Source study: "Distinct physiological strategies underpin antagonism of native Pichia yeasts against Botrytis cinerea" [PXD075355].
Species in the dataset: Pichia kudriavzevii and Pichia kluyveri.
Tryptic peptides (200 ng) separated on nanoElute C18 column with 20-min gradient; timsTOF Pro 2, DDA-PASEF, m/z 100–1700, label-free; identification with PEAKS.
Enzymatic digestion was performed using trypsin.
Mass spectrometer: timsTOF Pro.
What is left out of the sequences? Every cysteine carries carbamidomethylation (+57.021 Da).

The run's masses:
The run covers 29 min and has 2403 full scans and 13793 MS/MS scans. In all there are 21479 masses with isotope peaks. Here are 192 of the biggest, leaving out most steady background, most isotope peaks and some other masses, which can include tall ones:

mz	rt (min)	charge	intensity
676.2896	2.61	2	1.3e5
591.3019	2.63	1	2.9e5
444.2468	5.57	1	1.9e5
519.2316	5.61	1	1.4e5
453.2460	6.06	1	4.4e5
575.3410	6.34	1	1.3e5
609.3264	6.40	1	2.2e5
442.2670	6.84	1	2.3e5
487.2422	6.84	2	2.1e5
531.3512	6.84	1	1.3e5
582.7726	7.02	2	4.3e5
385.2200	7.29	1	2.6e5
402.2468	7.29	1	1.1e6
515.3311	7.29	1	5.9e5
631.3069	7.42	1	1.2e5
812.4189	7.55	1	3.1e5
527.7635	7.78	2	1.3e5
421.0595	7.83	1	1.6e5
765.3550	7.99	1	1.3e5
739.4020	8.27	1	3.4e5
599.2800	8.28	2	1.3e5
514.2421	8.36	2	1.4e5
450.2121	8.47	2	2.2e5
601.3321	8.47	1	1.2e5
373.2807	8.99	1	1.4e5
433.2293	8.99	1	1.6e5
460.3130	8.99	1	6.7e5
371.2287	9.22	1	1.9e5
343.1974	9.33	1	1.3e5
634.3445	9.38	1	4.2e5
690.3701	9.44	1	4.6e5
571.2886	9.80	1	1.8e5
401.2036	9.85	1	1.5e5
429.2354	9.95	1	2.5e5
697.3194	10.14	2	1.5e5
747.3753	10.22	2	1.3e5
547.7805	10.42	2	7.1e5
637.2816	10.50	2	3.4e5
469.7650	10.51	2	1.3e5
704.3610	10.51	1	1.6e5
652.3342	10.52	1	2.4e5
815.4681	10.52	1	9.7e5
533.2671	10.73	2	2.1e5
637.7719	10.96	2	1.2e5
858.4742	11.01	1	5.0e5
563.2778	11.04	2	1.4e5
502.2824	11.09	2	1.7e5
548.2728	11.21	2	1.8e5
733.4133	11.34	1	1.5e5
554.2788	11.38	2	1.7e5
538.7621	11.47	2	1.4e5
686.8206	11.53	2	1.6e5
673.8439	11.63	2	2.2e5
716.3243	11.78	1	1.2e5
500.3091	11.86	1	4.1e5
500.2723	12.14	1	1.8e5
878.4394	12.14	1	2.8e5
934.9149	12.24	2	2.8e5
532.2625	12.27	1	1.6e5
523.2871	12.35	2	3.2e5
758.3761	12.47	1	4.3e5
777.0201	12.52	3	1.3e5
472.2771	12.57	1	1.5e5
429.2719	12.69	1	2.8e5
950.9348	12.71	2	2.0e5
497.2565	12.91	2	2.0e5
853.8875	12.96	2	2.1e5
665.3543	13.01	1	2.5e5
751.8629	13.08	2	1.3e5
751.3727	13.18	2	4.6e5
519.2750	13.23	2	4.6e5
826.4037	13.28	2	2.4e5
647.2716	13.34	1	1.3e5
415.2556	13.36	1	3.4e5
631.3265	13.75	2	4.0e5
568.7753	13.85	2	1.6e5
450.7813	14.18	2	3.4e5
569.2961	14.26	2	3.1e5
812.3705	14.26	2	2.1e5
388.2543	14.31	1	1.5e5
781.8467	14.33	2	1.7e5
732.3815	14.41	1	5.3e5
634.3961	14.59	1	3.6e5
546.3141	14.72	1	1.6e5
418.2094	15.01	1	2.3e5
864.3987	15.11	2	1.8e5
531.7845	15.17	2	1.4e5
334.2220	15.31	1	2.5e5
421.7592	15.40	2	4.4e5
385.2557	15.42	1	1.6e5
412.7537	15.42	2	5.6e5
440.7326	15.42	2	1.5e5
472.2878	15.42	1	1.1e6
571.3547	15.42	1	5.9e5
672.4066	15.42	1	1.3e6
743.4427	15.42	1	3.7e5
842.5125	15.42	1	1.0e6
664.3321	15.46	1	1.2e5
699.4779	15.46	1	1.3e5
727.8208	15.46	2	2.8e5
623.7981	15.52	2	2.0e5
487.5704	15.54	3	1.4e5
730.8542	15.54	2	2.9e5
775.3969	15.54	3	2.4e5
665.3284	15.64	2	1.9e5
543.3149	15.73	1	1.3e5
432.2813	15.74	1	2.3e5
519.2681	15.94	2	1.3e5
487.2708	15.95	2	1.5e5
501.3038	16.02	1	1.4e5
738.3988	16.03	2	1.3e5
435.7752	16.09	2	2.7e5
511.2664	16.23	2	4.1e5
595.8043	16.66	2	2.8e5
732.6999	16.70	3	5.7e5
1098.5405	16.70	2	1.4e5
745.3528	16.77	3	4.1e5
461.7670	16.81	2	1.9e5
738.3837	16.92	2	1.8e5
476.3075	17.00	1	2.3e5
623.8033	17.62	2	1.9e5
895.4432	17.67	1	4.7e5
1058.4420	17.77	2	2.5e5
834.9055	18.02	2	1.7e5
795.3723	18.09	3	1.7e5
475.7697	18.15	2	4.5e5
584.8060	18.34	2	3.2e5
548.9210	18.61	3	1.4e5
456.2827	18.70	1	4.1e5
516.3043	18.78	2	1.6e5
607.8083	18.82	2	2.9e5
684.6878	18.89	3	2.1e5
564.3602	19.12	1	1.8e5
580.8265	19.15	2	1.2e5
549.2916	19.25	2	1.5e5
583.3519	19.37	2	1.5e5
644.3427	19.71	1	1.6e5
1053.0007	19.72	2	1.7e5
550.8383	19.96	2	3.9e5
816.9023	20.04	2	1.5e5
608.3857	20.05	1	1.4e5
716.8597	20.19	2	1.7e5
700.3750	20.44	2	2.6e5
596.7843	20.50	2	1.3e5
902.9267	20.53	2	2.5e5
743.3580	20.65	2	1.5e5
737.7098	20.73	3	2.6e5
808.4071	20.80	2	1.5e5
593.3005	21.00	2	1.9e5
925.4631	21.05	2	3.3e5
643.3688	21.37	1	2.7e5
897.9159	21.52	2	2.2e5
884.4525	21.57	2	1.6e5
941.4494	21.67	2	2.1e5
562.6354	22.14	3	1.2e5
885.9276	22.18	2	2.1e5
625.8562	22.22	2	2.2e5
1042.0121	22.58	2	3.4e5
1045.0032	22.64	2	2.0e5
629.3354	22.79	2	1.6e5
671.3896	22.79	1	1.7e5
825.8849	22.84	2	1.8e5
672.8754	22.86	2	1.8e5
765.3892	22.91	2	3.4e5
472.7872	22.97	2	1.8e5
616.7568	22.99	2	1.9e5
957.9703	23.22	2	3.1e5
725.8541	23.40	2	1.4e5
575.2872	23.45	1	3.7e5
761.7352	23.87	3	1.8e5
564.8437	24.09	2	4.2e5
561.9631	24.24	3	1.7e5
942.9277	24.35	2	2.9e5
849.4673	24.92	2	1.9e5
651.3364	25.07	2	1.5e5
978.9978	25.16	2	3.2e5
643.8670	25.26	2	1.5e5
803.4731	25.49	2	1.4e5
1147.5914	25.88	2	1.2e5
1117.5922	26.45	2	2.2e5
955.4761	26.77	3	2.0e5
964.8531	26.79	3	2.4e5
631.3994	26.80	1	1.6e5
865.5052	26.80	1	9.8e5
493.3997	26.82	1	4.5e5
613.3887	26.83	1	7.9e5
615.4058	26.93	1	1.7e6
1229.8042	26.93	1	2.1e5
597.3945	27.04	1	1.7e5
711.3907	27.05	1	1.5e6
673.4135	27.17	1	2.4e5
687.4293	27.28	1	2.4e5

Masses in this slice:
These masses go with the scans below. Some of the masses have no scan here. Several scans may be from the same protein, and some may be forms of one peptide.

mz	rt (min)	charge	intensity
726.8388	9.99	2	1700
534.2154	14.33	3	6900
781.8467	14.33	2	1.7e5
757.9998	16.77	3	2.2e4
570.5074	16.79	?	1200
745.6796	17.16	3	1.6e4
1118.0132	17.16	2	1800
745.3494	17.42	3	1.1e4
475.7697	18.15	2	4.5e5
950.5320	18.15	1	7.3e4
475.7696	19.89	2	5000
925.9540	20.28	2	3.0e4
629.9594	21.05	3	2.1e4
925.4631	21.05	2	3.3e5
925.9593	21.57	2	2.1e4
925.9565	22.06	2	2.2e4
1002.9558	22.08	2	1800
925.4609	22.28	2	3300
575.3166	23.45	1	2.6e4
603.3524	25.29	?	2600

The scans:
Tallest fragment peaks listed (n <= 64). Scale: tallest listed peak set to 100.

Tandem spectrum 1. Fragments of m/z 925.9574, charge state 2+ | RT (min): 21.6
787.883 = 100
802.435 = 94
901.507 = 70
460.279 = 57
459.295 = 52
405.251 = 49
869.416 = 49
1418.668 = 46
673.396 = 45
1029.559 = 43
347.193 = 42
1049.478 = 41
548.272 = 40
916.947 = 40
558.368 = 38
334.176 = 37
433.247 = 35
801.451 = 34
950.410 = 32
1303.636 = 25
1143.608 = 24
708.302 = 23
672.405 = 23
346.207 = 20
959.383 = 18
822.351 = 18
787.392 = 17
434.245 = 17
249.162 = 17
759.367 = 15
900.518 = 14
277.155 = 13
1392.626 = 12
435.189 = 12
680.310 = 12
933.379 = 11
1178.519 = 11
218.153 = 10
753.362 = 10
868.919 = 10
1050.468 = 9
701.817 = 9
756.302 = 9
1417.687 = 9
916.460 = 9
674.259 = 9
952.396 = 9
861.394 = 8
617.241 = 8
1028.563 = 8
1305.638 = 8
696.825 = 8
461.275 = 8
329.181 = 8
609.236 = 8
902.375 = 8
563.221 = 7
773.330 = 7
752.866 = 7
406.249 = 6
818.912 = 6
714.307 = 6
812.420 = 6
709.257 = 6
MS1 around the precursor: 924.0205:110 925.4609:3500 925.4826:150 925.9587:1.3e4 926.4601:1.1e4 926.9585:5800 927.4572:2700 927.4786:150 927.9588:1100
Putative peptide: LYGVDCNQVEN(+0.98)VLQAK (0.90) / LYGVDCNQVENVLQ(+0.98)AK (0.05)
From: Cell surface mannoprotein MP65 (CAS74_000421, A0A1Z8JTV9)
Fragment assignments (top candidate):
787.883	y14(2+)
802.435	y7
901.507	y8
459.295	y4
405.251	a4
869.416	y15(2+)
1418.668	y12
673.396	y6
1029.559	y9
1049.478	b9
548.272	b5
916.947	parent-H2O(2+)
558.368	y5
334.176	b3
433.247	b4
950.410	b8
1303.636	y11
1143.608	y10
708.302	b6
346.207	y3
822.351	b7
249.162	a2
759.367	y13(2+)
277.155	b2
1392.626	b12
435.189	int(YGVD)
680.310	a6
933.379	b8-NH3
1178.519	b10
218.153	y2
329.181	y3-NH3

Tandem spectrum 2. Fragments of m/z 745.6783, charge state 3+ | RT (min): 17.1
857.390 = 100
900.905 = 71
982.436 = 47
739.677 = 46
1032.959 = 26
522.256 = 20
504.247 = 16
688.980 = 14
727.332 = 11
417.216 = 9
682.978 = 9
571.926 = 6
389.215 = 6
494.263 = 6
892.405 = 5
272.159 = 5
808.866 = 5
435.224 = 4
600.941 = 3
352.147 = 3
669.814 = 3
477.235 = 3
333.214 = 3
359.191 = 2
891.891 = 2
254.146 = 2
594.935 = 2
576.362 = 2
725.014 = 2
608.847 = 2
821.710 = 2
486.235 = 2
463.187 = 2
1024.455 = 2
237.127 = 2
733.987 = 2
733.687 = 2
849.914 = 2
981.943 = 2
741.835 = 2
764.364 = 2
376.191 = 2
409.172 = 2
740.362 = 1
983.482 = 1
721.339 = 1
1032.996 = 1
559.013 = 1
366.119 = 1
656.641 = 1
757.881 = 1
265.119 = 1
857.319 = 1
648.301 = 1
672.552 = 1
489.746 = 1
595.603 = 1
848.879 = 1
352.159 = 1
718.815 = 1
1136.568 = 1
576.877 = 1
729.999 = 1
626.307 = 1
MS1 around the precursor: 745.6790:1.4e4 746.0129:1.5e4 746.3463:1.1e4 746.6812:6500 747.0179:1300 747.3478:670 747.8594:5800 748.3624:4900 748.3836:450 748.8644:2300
Putative peptide: GLTYSPYN(+0.98)SDGTCKDLESVK (0.98)
From: Cell surface mannoprotein MP65 (CAS74_000421, A0A1Z8JTV9)
Fragment assignments:
857.390	y15(2+)
900.905	y16(2+)
982.436	y17(2+)
739.677	parent-H2O(3+)
1032.959	y18(2+)
522.256	b5
504.247	b5-H2O
688.980	y18(3+)
727.332	y13(2+)
417.216	b4-H2O
494.263	a5
892.405	y16-NH3(2+)
272.159	b3
808.866	y14(2+)
435.224	b4
669.814	y12(2+)
333.214	y3
891.891	y16-H2O(2+)
254.146	b3-H2O
463.187	int(SPYN(+0.98))
1024.455	y18-NH3(2+)
764.364	b7-H2O
265.119	int(TY)
489.746	y8(2+)
848.879	y15-NH3(2+)
718.815	y13-NH3(2+)
1136.568	y10
626.307	y11(2+)

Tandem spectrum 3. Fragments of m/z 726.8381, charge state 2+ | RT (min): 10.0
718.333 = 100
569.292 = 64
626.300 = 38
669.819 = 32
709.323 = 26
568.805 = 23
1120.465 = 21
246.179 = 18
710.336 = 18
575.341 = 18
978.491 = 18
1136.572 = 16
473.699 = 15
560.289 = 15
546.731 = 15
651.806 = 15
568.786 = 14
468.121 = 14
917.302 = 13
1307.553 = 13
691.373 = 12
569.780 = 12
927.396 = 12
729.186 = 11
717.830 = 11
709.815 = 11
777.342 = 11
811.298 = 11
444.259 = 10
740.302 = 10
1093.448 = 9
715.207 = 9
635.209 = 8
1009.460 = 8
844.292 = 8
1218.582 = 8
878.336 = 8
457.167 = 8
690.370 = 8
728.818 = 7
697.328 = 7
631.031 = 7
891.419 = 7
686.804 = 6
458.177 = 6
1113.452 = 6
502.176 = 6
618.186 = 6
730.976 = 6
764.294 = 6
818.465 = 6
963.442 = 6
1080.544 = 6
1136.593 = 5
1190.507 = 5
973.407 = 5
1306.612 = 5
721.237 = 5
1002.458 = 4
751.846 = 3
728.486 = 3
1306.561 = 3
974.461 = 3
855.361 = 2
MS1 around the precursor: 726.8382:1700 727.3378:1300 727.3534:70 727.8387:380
Compared with scan 2, the neutral mass is about 782.35 Da lighter. Shared peaks include scan 2's y10, y11(2+) and y12(2+).
Putative peptide: NSDGTCKDLESVK (0.99)
From: Cell surface mannoprotein MP65 (CAS74_000421, A0A1Z8JTV9)
Fragment assignments:
718.333	parent-NH3(2+)
626.300	y11(2+)
669.819	y12(2+)
1120.465	b10
246.179	y2
575.341	y5
978.491	y8
1136.572	y10
568.786	y10(2+)
717.830	parent-H2O(2+)
635.209	b6
878.336	b8
457.167	b5-H2O
690.370	y6
618.186	b6-NH3
818.465	y7
973.407	b9-H2O
1306.561	b12

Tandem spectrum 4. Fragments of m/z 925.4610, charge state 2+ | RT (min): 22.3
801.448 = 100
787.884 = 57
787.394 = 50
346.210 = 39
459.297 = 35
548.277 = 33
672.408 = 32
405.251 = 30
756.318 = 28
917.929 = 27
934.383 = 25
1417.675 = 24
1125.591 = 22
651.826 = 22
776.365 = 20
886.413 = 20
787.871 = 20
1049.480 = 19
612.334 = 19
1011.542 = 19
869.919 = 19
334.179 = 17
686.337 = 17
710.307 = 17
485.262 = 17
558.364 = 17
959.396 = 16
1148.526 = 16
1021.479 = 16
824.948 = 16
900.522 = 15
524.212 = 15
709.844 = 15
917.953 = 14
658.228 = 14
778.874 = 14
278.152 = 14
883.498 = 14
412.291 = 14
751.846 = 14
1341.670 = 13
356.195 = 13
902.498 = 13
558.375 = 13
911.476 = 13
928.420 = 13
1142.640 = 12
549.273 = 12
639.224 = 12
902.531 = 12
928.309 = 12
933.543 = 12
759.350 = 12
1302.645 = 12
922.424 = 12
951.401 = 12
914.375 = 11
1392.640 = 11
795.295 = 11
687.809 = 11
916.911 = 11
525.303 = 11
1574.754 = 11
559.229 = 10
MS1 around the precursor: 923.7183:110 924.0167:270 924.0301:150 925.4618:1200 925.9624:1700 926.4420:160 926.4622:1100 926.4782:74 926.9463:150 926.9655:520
Compared with scan 1, the neutral mass is about 0.99 Da lighter. The peaks in common include that scan's b3, b5, b9, y3, y4 and y5. Moved by the same mass: scan 1's y6 to 672.408, y7 to 801.448, y8 to 900.522, y10 to 1142.640, y11 to 1302.645.
Putative peptide: LYGVDCNQVENVLQAK (0.99)
From: Cell surface mannoprotein MP65 (CAS74_000421, A0A1Z8JTV9)
Fragment assignments:
801.448	y7
787.394	y14(2+)
346.210	y3
459.297	y4
548.277	b5
672.408	y6
1417.675	y12
1125.591	y10-NH3
651.826	y11(2+)
1049.480	b9
1011.542	y9-NH3
334.179	b3
558.364	y5
1021.479	a9
900.522	y8
778.874	y14-NH3(2+)
883.498	y8-NH3
1142.640	y10
1302.645	y11

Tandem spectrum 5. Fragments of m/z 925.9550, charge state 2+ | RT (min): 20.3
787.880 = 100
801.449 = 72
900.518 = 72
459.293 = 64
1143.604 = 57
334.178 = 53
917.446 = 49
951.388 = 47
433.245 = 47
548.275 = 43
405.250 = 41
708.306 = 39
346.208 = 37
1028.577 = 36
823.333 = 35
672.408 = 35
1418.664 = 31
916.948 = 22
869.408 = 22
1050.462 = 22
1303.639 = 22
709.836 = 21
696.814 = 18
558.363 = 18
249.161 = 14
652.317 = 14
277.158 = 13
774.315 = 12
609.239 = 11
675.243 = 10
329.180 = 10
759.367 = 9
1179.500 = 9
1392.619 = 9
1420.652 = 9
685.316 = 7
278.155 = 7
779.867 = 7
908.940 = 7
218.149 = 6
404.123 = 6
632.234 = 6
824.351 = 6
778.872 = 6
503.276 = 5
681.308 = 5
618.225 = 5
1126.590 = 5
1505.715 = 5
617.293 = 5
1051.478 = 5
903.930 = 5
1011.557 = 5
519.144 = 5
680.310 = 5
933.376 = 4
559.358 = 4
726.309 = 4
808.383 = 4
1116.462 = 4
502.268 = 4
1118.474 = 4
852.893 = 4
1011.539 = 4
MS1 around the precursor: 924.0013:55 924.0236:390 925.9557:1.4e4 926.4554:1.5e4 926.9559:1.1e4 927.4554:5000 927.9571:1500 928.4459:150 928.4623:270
The same precursor as scan 1. A modification may sit on another residue here, which would move the fragments between the two sites. Recurring here: that scan's y4, y5, y10, y11, y12, y13(2+), y14(2+) and y15(2+).
Putative peptide: LYGVDCN(+0.98)QVENVLQAK (0.98)
From: Cell surface mannoprotein MP65 (CAS74_000421, A0A1Z8JTV9)
Fragment assignments:
787.880	y14(2+)
801.449	y7
900.518	y8
459.293	y4
1143.604	y10
334.178	b3
917.446	parent-NH3(2+)
951.388	b8
433.245	b4
548.275	b5
405.250	a4
708.306	b6
346.208	y3
1028.577	y9
823.333	b7
672.408	y6
1418.664	y12
916.948	parent-H2O(2+)
869.408	y15(2+)
1050.462	b9
1303.639	y11
709.836	y12(2+)
558.363	y5
249.161	a2
652.317	y11(2+)
277.158	b2
329.180	y3-NH3
759.367	y13(2+)
1179.500	b10
1392.619	b12
218.149	y2
404.123	int(CN(+0.98)Q)
778.872	y14-H2O(2+)
1126.590	y10-NH3
1505.715	b13
680.310	a6
933.376	b8-H2O
1011.539	y9-NH3

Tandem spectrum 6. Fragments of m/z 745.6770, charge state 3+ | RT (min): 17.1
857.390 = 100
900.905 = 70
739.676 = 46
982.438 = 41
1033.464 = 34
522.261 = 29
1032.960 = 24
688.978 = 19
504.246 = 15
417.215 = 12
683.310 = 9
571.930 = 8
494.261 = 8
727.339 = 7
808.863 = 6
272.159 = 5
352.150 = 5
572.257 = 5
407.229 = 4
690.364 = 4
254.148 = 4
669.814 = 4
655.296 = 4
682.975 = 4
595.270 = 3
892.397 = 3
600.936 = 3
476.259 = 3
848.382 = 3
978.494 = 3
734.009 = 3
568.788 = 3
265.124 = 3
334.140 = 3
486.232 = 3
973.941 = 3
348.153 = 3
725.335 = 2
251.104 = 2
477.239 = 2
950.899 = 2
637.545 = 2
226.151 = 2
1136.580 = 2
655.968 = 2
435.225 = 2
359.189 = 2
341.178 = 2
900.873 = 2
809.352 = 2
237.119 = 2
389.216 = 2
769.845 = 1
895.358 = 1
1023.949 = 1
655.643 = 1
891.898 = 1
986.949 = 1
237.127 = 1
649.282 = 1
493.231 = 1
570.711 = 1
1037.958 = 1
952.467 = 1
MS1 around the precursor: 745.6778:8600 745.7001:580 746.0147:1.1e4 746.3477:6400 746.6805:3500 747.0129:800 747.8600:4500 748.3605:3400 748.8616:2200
The same precursor as scan 2 and at about the same time. Shared peaks include that scan's y12(2+), y13(2+), y14(2+), y15(2+), y16(2+), y17(2+), y18(2+) and y18(3+).
Putative peptide: GLTYSPYN(+0.98)SDGTCKDLESVK (0.98)
From: Cell surface mannoprotein MP65 (CAS74_000421, A0A1Z8JTV9)
Fragment assignments:
857.390	y15(2+)
900.905	y16(2+)
739.676	parent-H2O(3+)
982.438	y17(2+)
1033.464	y18(2+) iso1
522.261	b5
1032.960	y18(2+)
688.978	y18(3+)
504.246	b5-H2O
417.215	b4-H2O
494.261	a5
727.339	y13(2+)
808.863	y14(2+)
272.159	b3
352.150	int(TYS)
407.229	a4
690.364	y6
254.148	b3-H2O
669.814	y12(2+)
655.296	y17(3+)
892.397	y16-NH3(2+)
848.382	y15-H2O(2+)
978.494	y8
568.788	y10(2+)
334.140	int(TYS-H2O)
251.104	int(YS)
1136.580	y10
435.225	b4
1023.949	y18-H2O(2+)
891.898	y16-H2O(2+)

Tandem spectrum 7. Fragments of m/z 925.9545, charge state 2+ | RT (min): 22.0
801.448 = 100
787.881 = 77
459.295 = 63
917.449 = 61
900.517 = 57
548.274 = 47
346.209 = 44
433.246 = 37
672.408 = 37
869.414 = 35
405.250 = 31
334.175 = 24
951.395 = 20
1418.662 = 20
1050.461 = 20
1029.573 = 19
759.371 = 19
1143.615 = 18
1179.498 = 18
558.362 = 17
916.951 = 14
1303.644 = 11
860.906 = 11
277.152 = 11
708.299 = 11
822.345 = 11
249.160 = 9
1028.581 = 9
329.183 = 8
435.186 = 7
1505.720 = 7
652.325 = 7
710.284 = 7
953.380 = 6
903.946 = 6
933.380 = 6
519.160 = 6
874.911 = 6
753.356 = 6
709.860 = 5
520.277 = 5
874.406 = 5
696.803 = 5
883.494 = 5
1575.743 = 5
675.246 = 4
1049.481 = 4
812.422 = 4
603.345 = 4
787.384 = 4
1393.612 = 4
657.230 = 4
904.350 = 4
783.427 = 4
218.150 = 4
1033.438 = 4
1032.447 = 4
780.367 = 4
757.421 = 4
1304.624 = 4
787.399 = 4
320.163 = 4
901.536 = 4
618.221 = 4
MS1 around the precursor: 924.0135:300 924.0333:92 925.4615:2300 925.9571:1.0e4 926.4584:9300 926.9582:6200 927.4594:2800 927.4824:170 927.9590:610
The same precursor as scan 5, but 2 min later. A modification may sit on another residue here, which would move the fragments between the two sites. Shared peaks include that scan's y8, y10, y11, y11(2+), y12, y13(2+), y14(2+) and y15(2+).
Putative peptide: LYGVDCNQ(+0.98)VENVLQAK (0.65) / LYGVDCN(+0.98)QVENVLQAK (0.35)
From: Cell surface mannoprotein MP65 (CAS74_000421, A0A1Z8JTV9)
Fragment assignments (top candidate):
801.448	y7
787.881	y14(2+)
459.295	y4
917.449	parent-NH3(2+)
900.517	y8
548.274	b5
346.209	y3
433.246	b4
672.408	y6
869.414	y15(2+)
405.250	a4
334.175	b3
951.395	b8
1418.662	y12
1050.461	b9
1029.573	y9
759.371	y13(2+)
1143.615	y10
1179.498	b10
558.362	y5
916.951	parent-H2O(2+)
1303.644	y11
860.906	y15-NH3(2+)
277.152	b2
708.299	b6
822.345	b7
249.160	a2
329.183	y3-NH3
435.186	int(YGVD)
1505.720	b13
652.325	y11(2+)
933.380	b8-H2O
520.277	a5
883.494	y8-NH3
783.427	y7-H2O
218.150	y2
1033.438	b9-NH3
1032.447	b9-H2O
320.163	int(YGV)

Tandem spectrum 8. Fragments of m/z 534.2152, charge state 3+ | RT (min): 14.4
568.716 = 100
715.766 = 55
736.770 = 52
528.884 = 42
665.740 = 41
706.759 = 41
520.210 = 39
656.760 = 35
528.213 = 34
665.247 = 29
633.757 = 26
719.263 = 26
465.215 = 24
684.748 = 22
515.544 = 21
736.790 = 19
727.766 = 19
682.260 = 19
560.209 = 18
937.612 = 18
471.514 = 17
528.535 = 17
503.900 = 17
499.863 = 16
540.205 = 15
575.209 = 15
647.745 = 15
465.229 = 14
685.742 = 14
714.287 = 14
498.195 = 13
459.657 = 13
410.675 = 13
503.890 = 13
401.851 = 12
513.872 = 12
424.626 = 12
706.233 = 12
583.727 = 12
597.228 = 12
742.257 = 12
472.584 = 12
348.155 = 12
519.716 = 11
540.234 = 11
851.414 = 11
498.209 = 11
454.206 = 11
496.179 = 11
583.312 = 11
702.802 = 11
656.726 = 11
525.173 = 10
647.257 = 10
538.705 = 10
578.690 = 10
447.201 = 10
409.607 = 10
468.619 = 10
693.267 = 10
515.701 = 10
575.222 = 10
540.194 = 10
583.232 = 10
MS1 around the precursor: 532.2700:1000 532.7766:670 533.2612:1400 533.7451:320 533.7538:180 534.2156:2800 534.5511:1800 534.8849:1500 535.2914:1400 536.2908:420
Putative peptide: GLTYSPYNSDGTCK, carrying a calcium ion in place of two protons (+37.947 Da) at an undetermined site (0.20) / GITYSPYNSDGTCK and a calcium ion in place of two protons (+37.947 Da), position not fixed by the fragments (0.20)
From: Cell surface mannoprotein MP65 (CAS74_000421, A0A1Z8JTV9), if the peptide is right
Fragment assignments (top candidate):
715.766	y12(2+)
706.759	y12-H2O(2+)
528.213	parent-H2O(3+)
665.247	y11(2+)
465.215	y4
528.535	parent-NH3(3+)
656.726	y11-NH3(2+)
447.201	y4-H2O
540.194	y9(2+)

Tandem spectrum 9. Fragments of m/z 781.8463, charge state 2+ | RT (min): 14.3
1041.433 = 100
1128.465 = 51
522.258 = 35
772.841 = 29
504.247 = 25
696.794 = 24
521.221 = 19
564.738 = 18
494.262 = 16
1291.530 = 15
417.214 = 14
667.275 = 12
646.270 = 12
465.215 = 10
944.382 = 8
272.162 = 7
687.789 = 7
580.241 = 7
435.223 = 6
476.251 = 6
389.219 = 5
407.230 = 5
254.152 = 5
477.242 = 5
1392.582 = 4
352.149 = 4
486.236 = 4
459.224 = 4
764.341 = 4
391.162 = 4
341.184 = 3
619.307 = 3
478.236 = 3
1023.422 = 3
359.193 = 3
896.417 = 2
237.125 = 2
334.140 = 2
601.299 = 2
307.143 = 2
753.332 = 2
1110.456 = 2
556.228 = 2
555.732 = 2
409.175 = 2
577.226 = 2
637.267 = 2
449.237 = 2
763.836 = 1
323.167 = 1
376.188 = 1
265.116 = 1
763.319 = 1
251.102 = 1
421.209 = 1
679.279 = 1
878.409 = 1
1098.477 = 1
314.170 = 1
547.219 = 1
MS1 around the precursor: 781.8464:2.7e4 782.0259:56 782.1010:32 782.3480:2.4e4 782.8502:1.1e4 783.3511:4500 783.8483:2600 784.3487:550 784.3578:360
Putative peptide: GLTYSPYNSDGTCK (0.50) / GITYSPYNSDGTCK (0.50)
From: Cell surface mannoprotein MP65 (CAS74_000421, A0A1Z8JTV9)
Fragment assignments (top candidate):
1041.433	y9
1128.465	y10
522.258	b5
772.841	parent-H2O(2+)
504.247	b5-H2O
696.794	y12(2+)
521.221	y9(2+)
564.738	y10(2+)
494.262	a5
1291.530	y11
417.214	b4-H2O
667.275	y6
646.270	y11(2+)
465.215	y4
944.382	y8
272.162	b3
687.789	y12-H2O(2+)
580.241	y5
435.223	b4
407.230	a4
254.152	b3-H2O
1392.582	y12
352.149	int(TYS)
391.162	y7(2+)
619.307	b6
1023.422	y9-H2O
896.417	b8
334.140	int(TYS-H2O)
601.299	b6-H2O
307.143	y2
753.332	y13(2+)
1110.456	y10-H2O
556.228	y10-NH3(2+)
555.732	y10-H2O(2+)
577.226	int(PYNSD)
637.267	y11-H2O(2+)
251.102	int(YS)
878.409	b8-H2O
1098.477	b10

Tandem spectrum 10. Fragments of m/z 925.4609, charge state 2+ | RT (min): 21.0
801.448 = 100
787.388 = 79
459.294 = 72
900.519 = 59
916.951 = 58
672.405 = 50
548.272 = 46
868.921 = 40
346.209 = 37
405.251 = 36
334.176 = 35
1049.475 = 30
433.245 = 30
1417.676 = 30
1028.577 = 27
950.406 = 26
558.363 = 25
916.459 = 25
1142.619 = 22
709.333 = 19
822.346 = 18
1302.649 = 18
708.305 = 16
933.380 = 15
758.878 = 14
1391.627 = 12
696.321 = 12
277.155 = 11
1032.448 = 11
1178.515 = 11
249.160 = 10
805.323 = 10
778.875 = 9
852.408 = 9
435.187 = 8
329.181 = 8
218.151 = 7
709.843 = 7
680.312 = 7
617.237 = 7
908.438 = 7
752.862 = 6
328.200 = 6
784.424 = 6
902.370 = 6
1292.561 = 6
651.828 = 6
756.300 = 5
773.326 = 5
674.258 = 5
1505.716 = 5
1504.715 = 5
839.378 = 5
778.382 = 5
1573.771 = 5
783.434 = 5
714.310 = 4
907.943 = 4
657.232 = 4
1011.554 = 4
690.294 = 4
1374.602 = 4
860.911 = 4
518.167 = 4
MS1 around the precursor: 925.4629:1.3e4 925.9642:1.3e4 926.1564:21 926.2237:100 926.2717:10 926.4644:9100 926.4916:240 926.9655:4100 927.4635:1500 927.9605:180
Same precursor as scan 4. Shared peaks include that scan's y6, y7, y8, y10, y11, y11(2+), y12 and y14(2+).
Putative peptide: LYGVDCNQVENVLQAK (0.99)
From: Cell surface mannoprotein MP65 (CAS74_000421, A0A1Z8JTV9)
Fragment assignments:
801.448	y7
787.388	y14(2+)
459.294	y4
900.519	y8
916.951	parent-NH3(2+)
672.405	y6
548.272	b5
868.921	y15(2+)
346.209	y3
405.251	a4
334.176	b3
1049.475	b9
433.245	b4
1417.676	y12
1028.577	y9
950.406	b8
558.363	y5
916.459	parent-H2O(2+)
1142.619	y10
822.346	b7
1302.649	y11
708.305	b6
933.380	b8-NH3
758.878	y13(2+)
1391.627	b12
277.155	b2
1032.448	b9-NH3
1178.515	b10
249.160	a2
805.323	b7-NH3
778.875	y14-NH3(2+)
435.187	int(YGVD)
329.181	y3-NH3
218.151	y2
680.312	a6
328.200	y3-H2O
784.424	y7-NH3
1292.561	b11
651.828	y11(2+)
1505.716	b13 iso1
1504.715	b13
778.382	y14-H2O(2+)
1573.771	y14
783.434	y7-H2O
1011.554	y9-NH3
690.294	b6-H2O
1374.602	b12-NH3
518.167	int(DCNQ)

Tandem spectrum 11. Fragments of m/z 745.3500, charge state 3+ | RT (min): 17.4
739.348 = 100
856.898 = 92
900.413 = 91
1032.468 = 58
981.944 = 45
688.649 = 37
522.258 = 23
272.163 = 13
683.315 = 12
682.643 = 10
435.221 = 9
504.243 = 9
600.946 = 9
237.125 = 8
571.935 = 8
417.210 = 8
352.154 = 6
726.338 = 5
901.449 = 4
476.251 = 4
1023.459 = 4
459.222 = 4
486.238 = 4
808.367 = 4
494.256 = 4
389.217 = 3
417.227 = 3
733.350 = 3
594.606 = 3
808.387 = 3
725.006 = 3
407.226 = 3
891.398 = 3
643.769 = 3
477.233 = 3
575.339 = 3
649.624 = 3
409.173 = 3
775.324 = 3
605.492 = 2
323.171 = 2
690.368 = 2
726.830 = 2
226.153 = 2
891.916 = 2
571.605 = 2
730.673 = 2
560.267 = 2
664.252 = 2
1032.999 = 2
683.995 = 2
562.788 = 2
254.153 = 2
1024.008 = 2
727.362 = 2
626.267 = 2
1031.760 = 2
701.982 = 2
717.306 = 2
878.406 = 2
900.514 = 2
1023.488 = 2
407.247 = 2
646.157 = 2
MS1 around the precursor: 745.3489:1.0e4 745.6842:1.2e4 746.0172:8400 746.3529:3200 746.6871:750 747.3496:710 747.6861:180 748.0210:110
Compared with scan 6, this peptide measures about 0.98 Da lighter. Recurring here: scan 6's b3, b4, b5 and y6. Shifted by that mass, divided by the ion's charge: that scan's y14(2+) to 808.367, y15(2+) to 856.898, y16(2+) to 900.413, y17(2+) to 981.944, y18(2+) to 1032.468.
Putative peptide: GLTYSPYNSDGTCKDLESVK (0.90)
From: Cell surface mannoprotein MP65 (CAS74_000421, A0A1Z8JTV9)
Fragment assignments:
739.348	parent-H2O(3+)
856.898	y15(2+)
900.413	y16(2+)
1032.468	y18(2+)
981.944	y17(2+)
688.649	y18(3+)
522.258	b5
272.163	b3
435.221	b4
504.243	b5-H2O
417.210	b4-H2O
726.338	y19(3+)
1023.459	y18-H2O(2+)
808.367	y14(2+)
891.398	y16-H2O(2+)
575.339	y5
690.368	y6
726.830	y13(2+)
560.267	y10-NH3(2+)
254.153	b3-H2O
878.406	b8-H2O

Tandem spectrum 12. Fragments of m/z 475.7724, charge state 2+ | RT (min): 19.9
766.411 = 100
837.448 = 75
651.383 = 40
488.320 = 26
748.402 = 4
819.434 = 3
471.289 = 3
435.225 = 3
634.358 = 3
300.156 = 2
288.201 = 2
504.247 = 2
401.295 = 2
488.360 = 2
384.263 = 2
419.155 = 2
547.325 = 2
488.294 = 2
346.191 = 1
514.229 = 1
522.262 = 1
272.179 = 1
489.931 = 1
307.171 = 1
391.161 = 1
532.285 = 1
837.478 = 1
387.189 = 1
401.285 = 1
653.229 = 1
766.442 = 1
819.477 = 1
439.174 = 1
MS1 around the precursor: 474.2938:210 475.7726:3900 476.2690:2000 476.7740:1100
Putative peptide: LADYSLIR (0.99)
From: Cell surface mannoprotein MP65 (CAS74_000421, A0A1Z8JTV9)
Fragment assignments:
766.411	y6
837.448	y7
651.383	y5
488.320	y4
748.402	y6-H2O
819.434	y7-H2O
471.289	y4-NH3
634.358	y5-NH3
300.156	b3
288.201	y2
384.263	y3-NH3
401.285	y3

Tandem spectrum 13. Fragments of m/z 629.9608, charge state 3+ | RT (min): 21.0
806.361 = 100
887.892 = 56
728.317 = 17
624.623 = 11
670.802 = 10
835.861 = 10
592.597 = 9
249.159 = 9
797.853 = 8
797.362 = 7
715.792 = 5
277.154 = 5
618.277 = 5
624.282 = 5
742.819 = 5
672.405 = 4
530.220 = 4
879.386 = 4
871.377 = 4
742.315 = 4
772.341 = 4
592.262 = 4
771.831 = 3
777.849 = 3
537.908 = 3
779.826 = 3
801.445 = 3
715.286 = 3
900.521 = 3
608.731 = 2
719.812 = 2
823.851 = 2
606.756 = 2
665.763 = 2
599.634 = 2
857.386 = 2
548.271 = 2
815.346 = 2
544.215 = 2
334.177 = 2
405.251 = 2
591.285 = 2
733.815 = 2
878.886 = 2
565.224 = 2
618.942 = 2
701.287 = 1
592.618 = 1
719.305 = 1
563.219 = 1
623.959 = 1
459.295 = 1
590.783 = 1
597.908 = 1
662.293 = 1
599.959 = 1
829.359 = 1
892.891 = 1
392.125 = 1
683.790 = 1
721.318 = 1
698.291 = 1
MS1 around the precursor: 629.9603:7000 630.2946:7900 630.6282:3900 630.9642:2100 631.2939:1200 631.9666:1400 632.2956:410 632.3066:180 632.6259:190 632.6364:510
Putative peptide: not identified

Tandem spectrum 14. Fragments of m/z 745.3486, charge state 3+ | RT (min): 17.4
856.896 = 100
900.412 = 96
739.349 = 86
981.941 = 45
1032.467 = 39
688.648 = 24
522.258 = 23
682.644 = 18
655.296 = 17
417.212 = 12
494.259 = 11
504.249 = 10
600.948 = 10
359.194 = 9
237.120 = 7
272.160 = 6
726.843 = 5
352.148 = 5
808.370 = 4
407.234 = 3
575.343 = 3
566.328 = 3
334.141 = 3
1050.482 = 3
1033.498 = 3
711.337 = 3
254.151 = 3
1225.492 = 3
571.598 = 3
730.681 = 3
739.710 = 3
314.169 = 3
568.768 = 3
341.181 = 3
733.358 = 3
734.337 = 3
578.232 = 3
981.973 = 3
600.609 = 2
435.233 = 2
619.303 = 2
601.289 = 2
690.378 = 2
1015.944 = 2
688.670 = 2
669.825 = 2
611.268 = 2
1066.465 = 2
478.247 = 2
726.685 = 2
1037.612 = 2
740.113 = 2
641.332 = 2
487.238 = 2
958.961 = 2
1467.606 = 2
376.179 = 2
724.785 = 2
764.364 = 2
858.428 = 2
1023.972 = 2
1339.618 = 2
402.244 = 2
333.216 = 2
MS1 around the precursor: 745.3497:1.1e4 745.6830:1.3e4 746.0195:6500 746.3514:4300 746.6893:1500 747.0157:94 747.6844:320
The same precursor as scan 11 and at about the same time. Shared peaks include scan 11's y6, y13(2+), y14(2+), y15(2+), y16(2+), y17(2+), y18(2+) and y18(3+).
Putative peptide: GLTYSPYNSDGTCKDLESVK (0.99)
From: Cell surface mannoprotein MP65 (CAS74_000421, A0A1Z8JTV9)
Fragment assignments:
856.896	y15(2+)
900.412	y16(2+)
739.349	parent-H2O(3+)
981.941	y17(2+)
1032.467	y18(2+)
688.648	y18(3+)
522.258	b5
417.212	b4-H2O
494.259	a5
504.249	b5-H2O
272.160	b3
726.843	y13(2+)
808.370	y14(2+)
575.343	y5
254.151	b3-H2O
619.303	b6
601.289	b6-H2O
690.378	y6
669.825	y12(2+)
764.364	b7-H2O
333.216	y3

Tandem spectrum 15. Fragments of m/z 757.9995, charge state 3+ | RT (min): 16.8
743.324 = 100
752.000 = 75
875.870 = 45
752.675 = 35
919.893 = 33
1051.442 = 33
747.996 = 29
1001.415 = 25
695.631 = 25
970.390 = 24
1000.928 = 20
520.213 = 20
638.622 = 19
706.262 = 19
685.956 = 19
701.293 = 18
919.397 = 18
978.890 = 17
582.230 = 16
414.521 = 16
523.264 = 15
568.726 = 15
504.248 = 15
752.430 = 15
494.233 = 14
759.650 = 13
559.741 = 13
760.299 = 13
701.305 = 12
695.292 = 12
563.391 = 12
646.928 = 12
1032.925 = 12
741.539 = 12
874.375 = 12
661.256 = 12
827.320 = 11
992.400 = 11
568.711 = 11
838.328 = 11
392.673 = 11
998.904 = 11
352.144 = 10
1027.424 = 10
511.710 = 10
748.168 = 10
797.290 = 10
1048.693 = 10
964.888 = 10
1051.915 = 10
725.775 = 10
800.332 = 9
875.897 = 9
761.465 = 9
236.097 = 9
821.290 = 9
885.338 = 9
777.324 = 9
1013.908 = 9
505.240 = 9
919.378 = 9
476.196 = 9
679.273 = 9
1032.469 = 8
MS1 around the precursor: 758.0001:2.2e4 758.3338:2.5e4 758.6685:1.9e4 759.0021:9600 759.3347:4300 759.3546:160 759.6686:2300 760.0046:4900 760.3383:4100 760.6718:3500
Putative peptide: GLTYSPYNSDGTCKDLESVK and a calcium ion in place of two protons (+37.947 Da), position not fixed by the fragments (0.40)
From: Cell surface mannoprotein MP65 (CAS74_000421, A0A1Z8JTV9), if the peptide is right
Fragment assignments:
752.000	parent-H2O(3+)
875.870	y15(2+)
1051.442	y18(2+)
970.390	b17(2+)
1000.928	y17(2+)
701.293	y18(3+)
504.248	b5-H2O
992.400	y17-NH3(2+)
1013.908	b18(2+)
919.378	y16(2+)

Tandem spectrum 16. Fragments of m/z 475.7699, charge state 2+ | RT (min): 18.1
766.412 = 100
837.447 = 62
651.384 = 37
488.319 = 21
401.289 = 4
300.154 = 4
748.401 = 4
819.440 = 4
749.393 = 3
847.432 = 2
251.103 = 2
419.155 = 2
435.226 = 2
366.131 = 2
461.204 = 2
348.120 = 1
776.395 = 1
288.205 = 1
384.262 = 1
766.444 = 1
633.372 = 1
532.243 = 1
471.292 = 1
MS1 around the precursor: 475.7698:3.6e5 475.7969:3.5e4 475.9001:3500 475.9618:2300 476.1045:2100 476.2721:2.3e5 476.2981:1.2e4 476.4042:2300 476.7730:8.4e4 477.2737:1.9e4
The same precursor as scan 12, but 2 min earlier. The peaks in common include that scan's b3, y2, y3, y4, y5, y6 and y7.
Putative peptide: LADYSLIR (0.99)
From: Cell surface mannoprotein MP65 (CAS74_000421, A0A1Z8JTV9)
Fragment assignments:
766.412	y6
837.447	y7
651.384	y5
488.319	y4
401.289	y3
300.154	b3
748.401	y6-H2O
819.440	y7-H2O
251.103	int(YS)
366.131	int(DYS)
348.120	int(DYS-H2O)
288.205	y2
384.262	y3-NH3
633.372	y5-H2O
532.243	b5-H2O
471.292	y4-NH3

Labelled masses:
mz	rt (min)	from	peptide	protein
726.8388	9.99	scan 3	NSDGTCKDLESVK	Cell surface mannoprotein MP65 (A0A1Z8JTV9)
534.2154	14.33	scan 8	GLTYSPYNSDGTCK with a calcium ion in place of two protons (+37.947 Da) (unlocalised) (only a guess)	Cell surface mannoprotein MP65 (A0A1Z8JTV9), if the peptide is right
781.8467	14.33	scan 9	GLTYSPYNSDGTCK (I or L uncertain)	Cell surface mannoprotein MP65 (A0A1Z8JTV9)
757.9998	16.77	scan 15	GLTYSPYNSDGTCKDLESVK, carrying a calcium ion in place of two protons (+37.947 Da) at an undetermined site (only a guess)	Cell surface mannoprotein MP65 (A0A1Z8JTV9), if the peptide is right
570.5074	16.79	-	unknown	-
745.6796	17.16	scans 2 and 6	GLTYSPYN(+0.98)SDGTCKDLESVK	Cell surface mannoprotein MP65 (A0A1Z8JTV9)
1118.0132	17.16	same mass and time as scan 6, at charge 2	GLTYSPYN(+0.98)SDGTCKDLESVK	Cell surface mannoprotein MP65 (A0A1Z8JTV9)
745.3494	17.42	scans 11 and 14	GLTYSPYNSDGTCKDLESVK	Cell surface mannoprotein MP65 (A0A1Z8JTV9)
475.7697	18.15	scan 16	LADYSLIR	Cell surface mannoprotein MP65 (A0A1Z8JTV9)
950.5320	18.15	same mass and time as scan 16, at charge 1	LADYSLIR	Cell surface mannoprotein MP65 (A0A1Z8JTV9)
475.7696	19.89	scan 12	LADYSLIR	Cell surface mannoprotein MP65 (A0A1Z8JTV9)
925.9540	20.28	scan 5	LYGVDCN(+0.98)QVENVLQAK	Cell surface mannoprotein MP65 (A0A1Z8JTV9)
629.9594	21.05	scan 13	unknown	-
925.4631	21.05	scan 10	LYGVDCNQVENVLQAK	Cell surface mannoprotein MP65 (A0A1Z8JTV9)
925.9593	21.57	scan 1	LYGVDCNQVEN(+0.98)VLQAK (site uncertain)	Cell surface mannoprotein MP65 (A0A1Z8JTV9)
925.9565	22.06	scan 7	LYGVDCNQ(+0.98)VENVLQAK (site uncertain)	Cell surface mannoprotein MP65 (A0A1Z8JTV9)
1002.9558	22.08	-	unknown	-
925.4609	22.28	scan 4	LYGVDCNQVENVLQAK	Cell surface mannoprotein MP65 (A0A1Z8JTV9)
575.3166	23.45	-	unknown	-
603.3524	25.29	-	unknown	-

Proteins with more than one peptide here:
- Scans 1, 2, 3, 4, 5, 6, 7, 9, 10, 11, 12, 14 and 16: 5 peptides of Cell surface mannoprotein MP65 (CAS74_000421, A0A1Z8JTV9). These scans cover residues 230-249 and 255-278 of its 477 residues. Scans 8 and 15 may belong here too.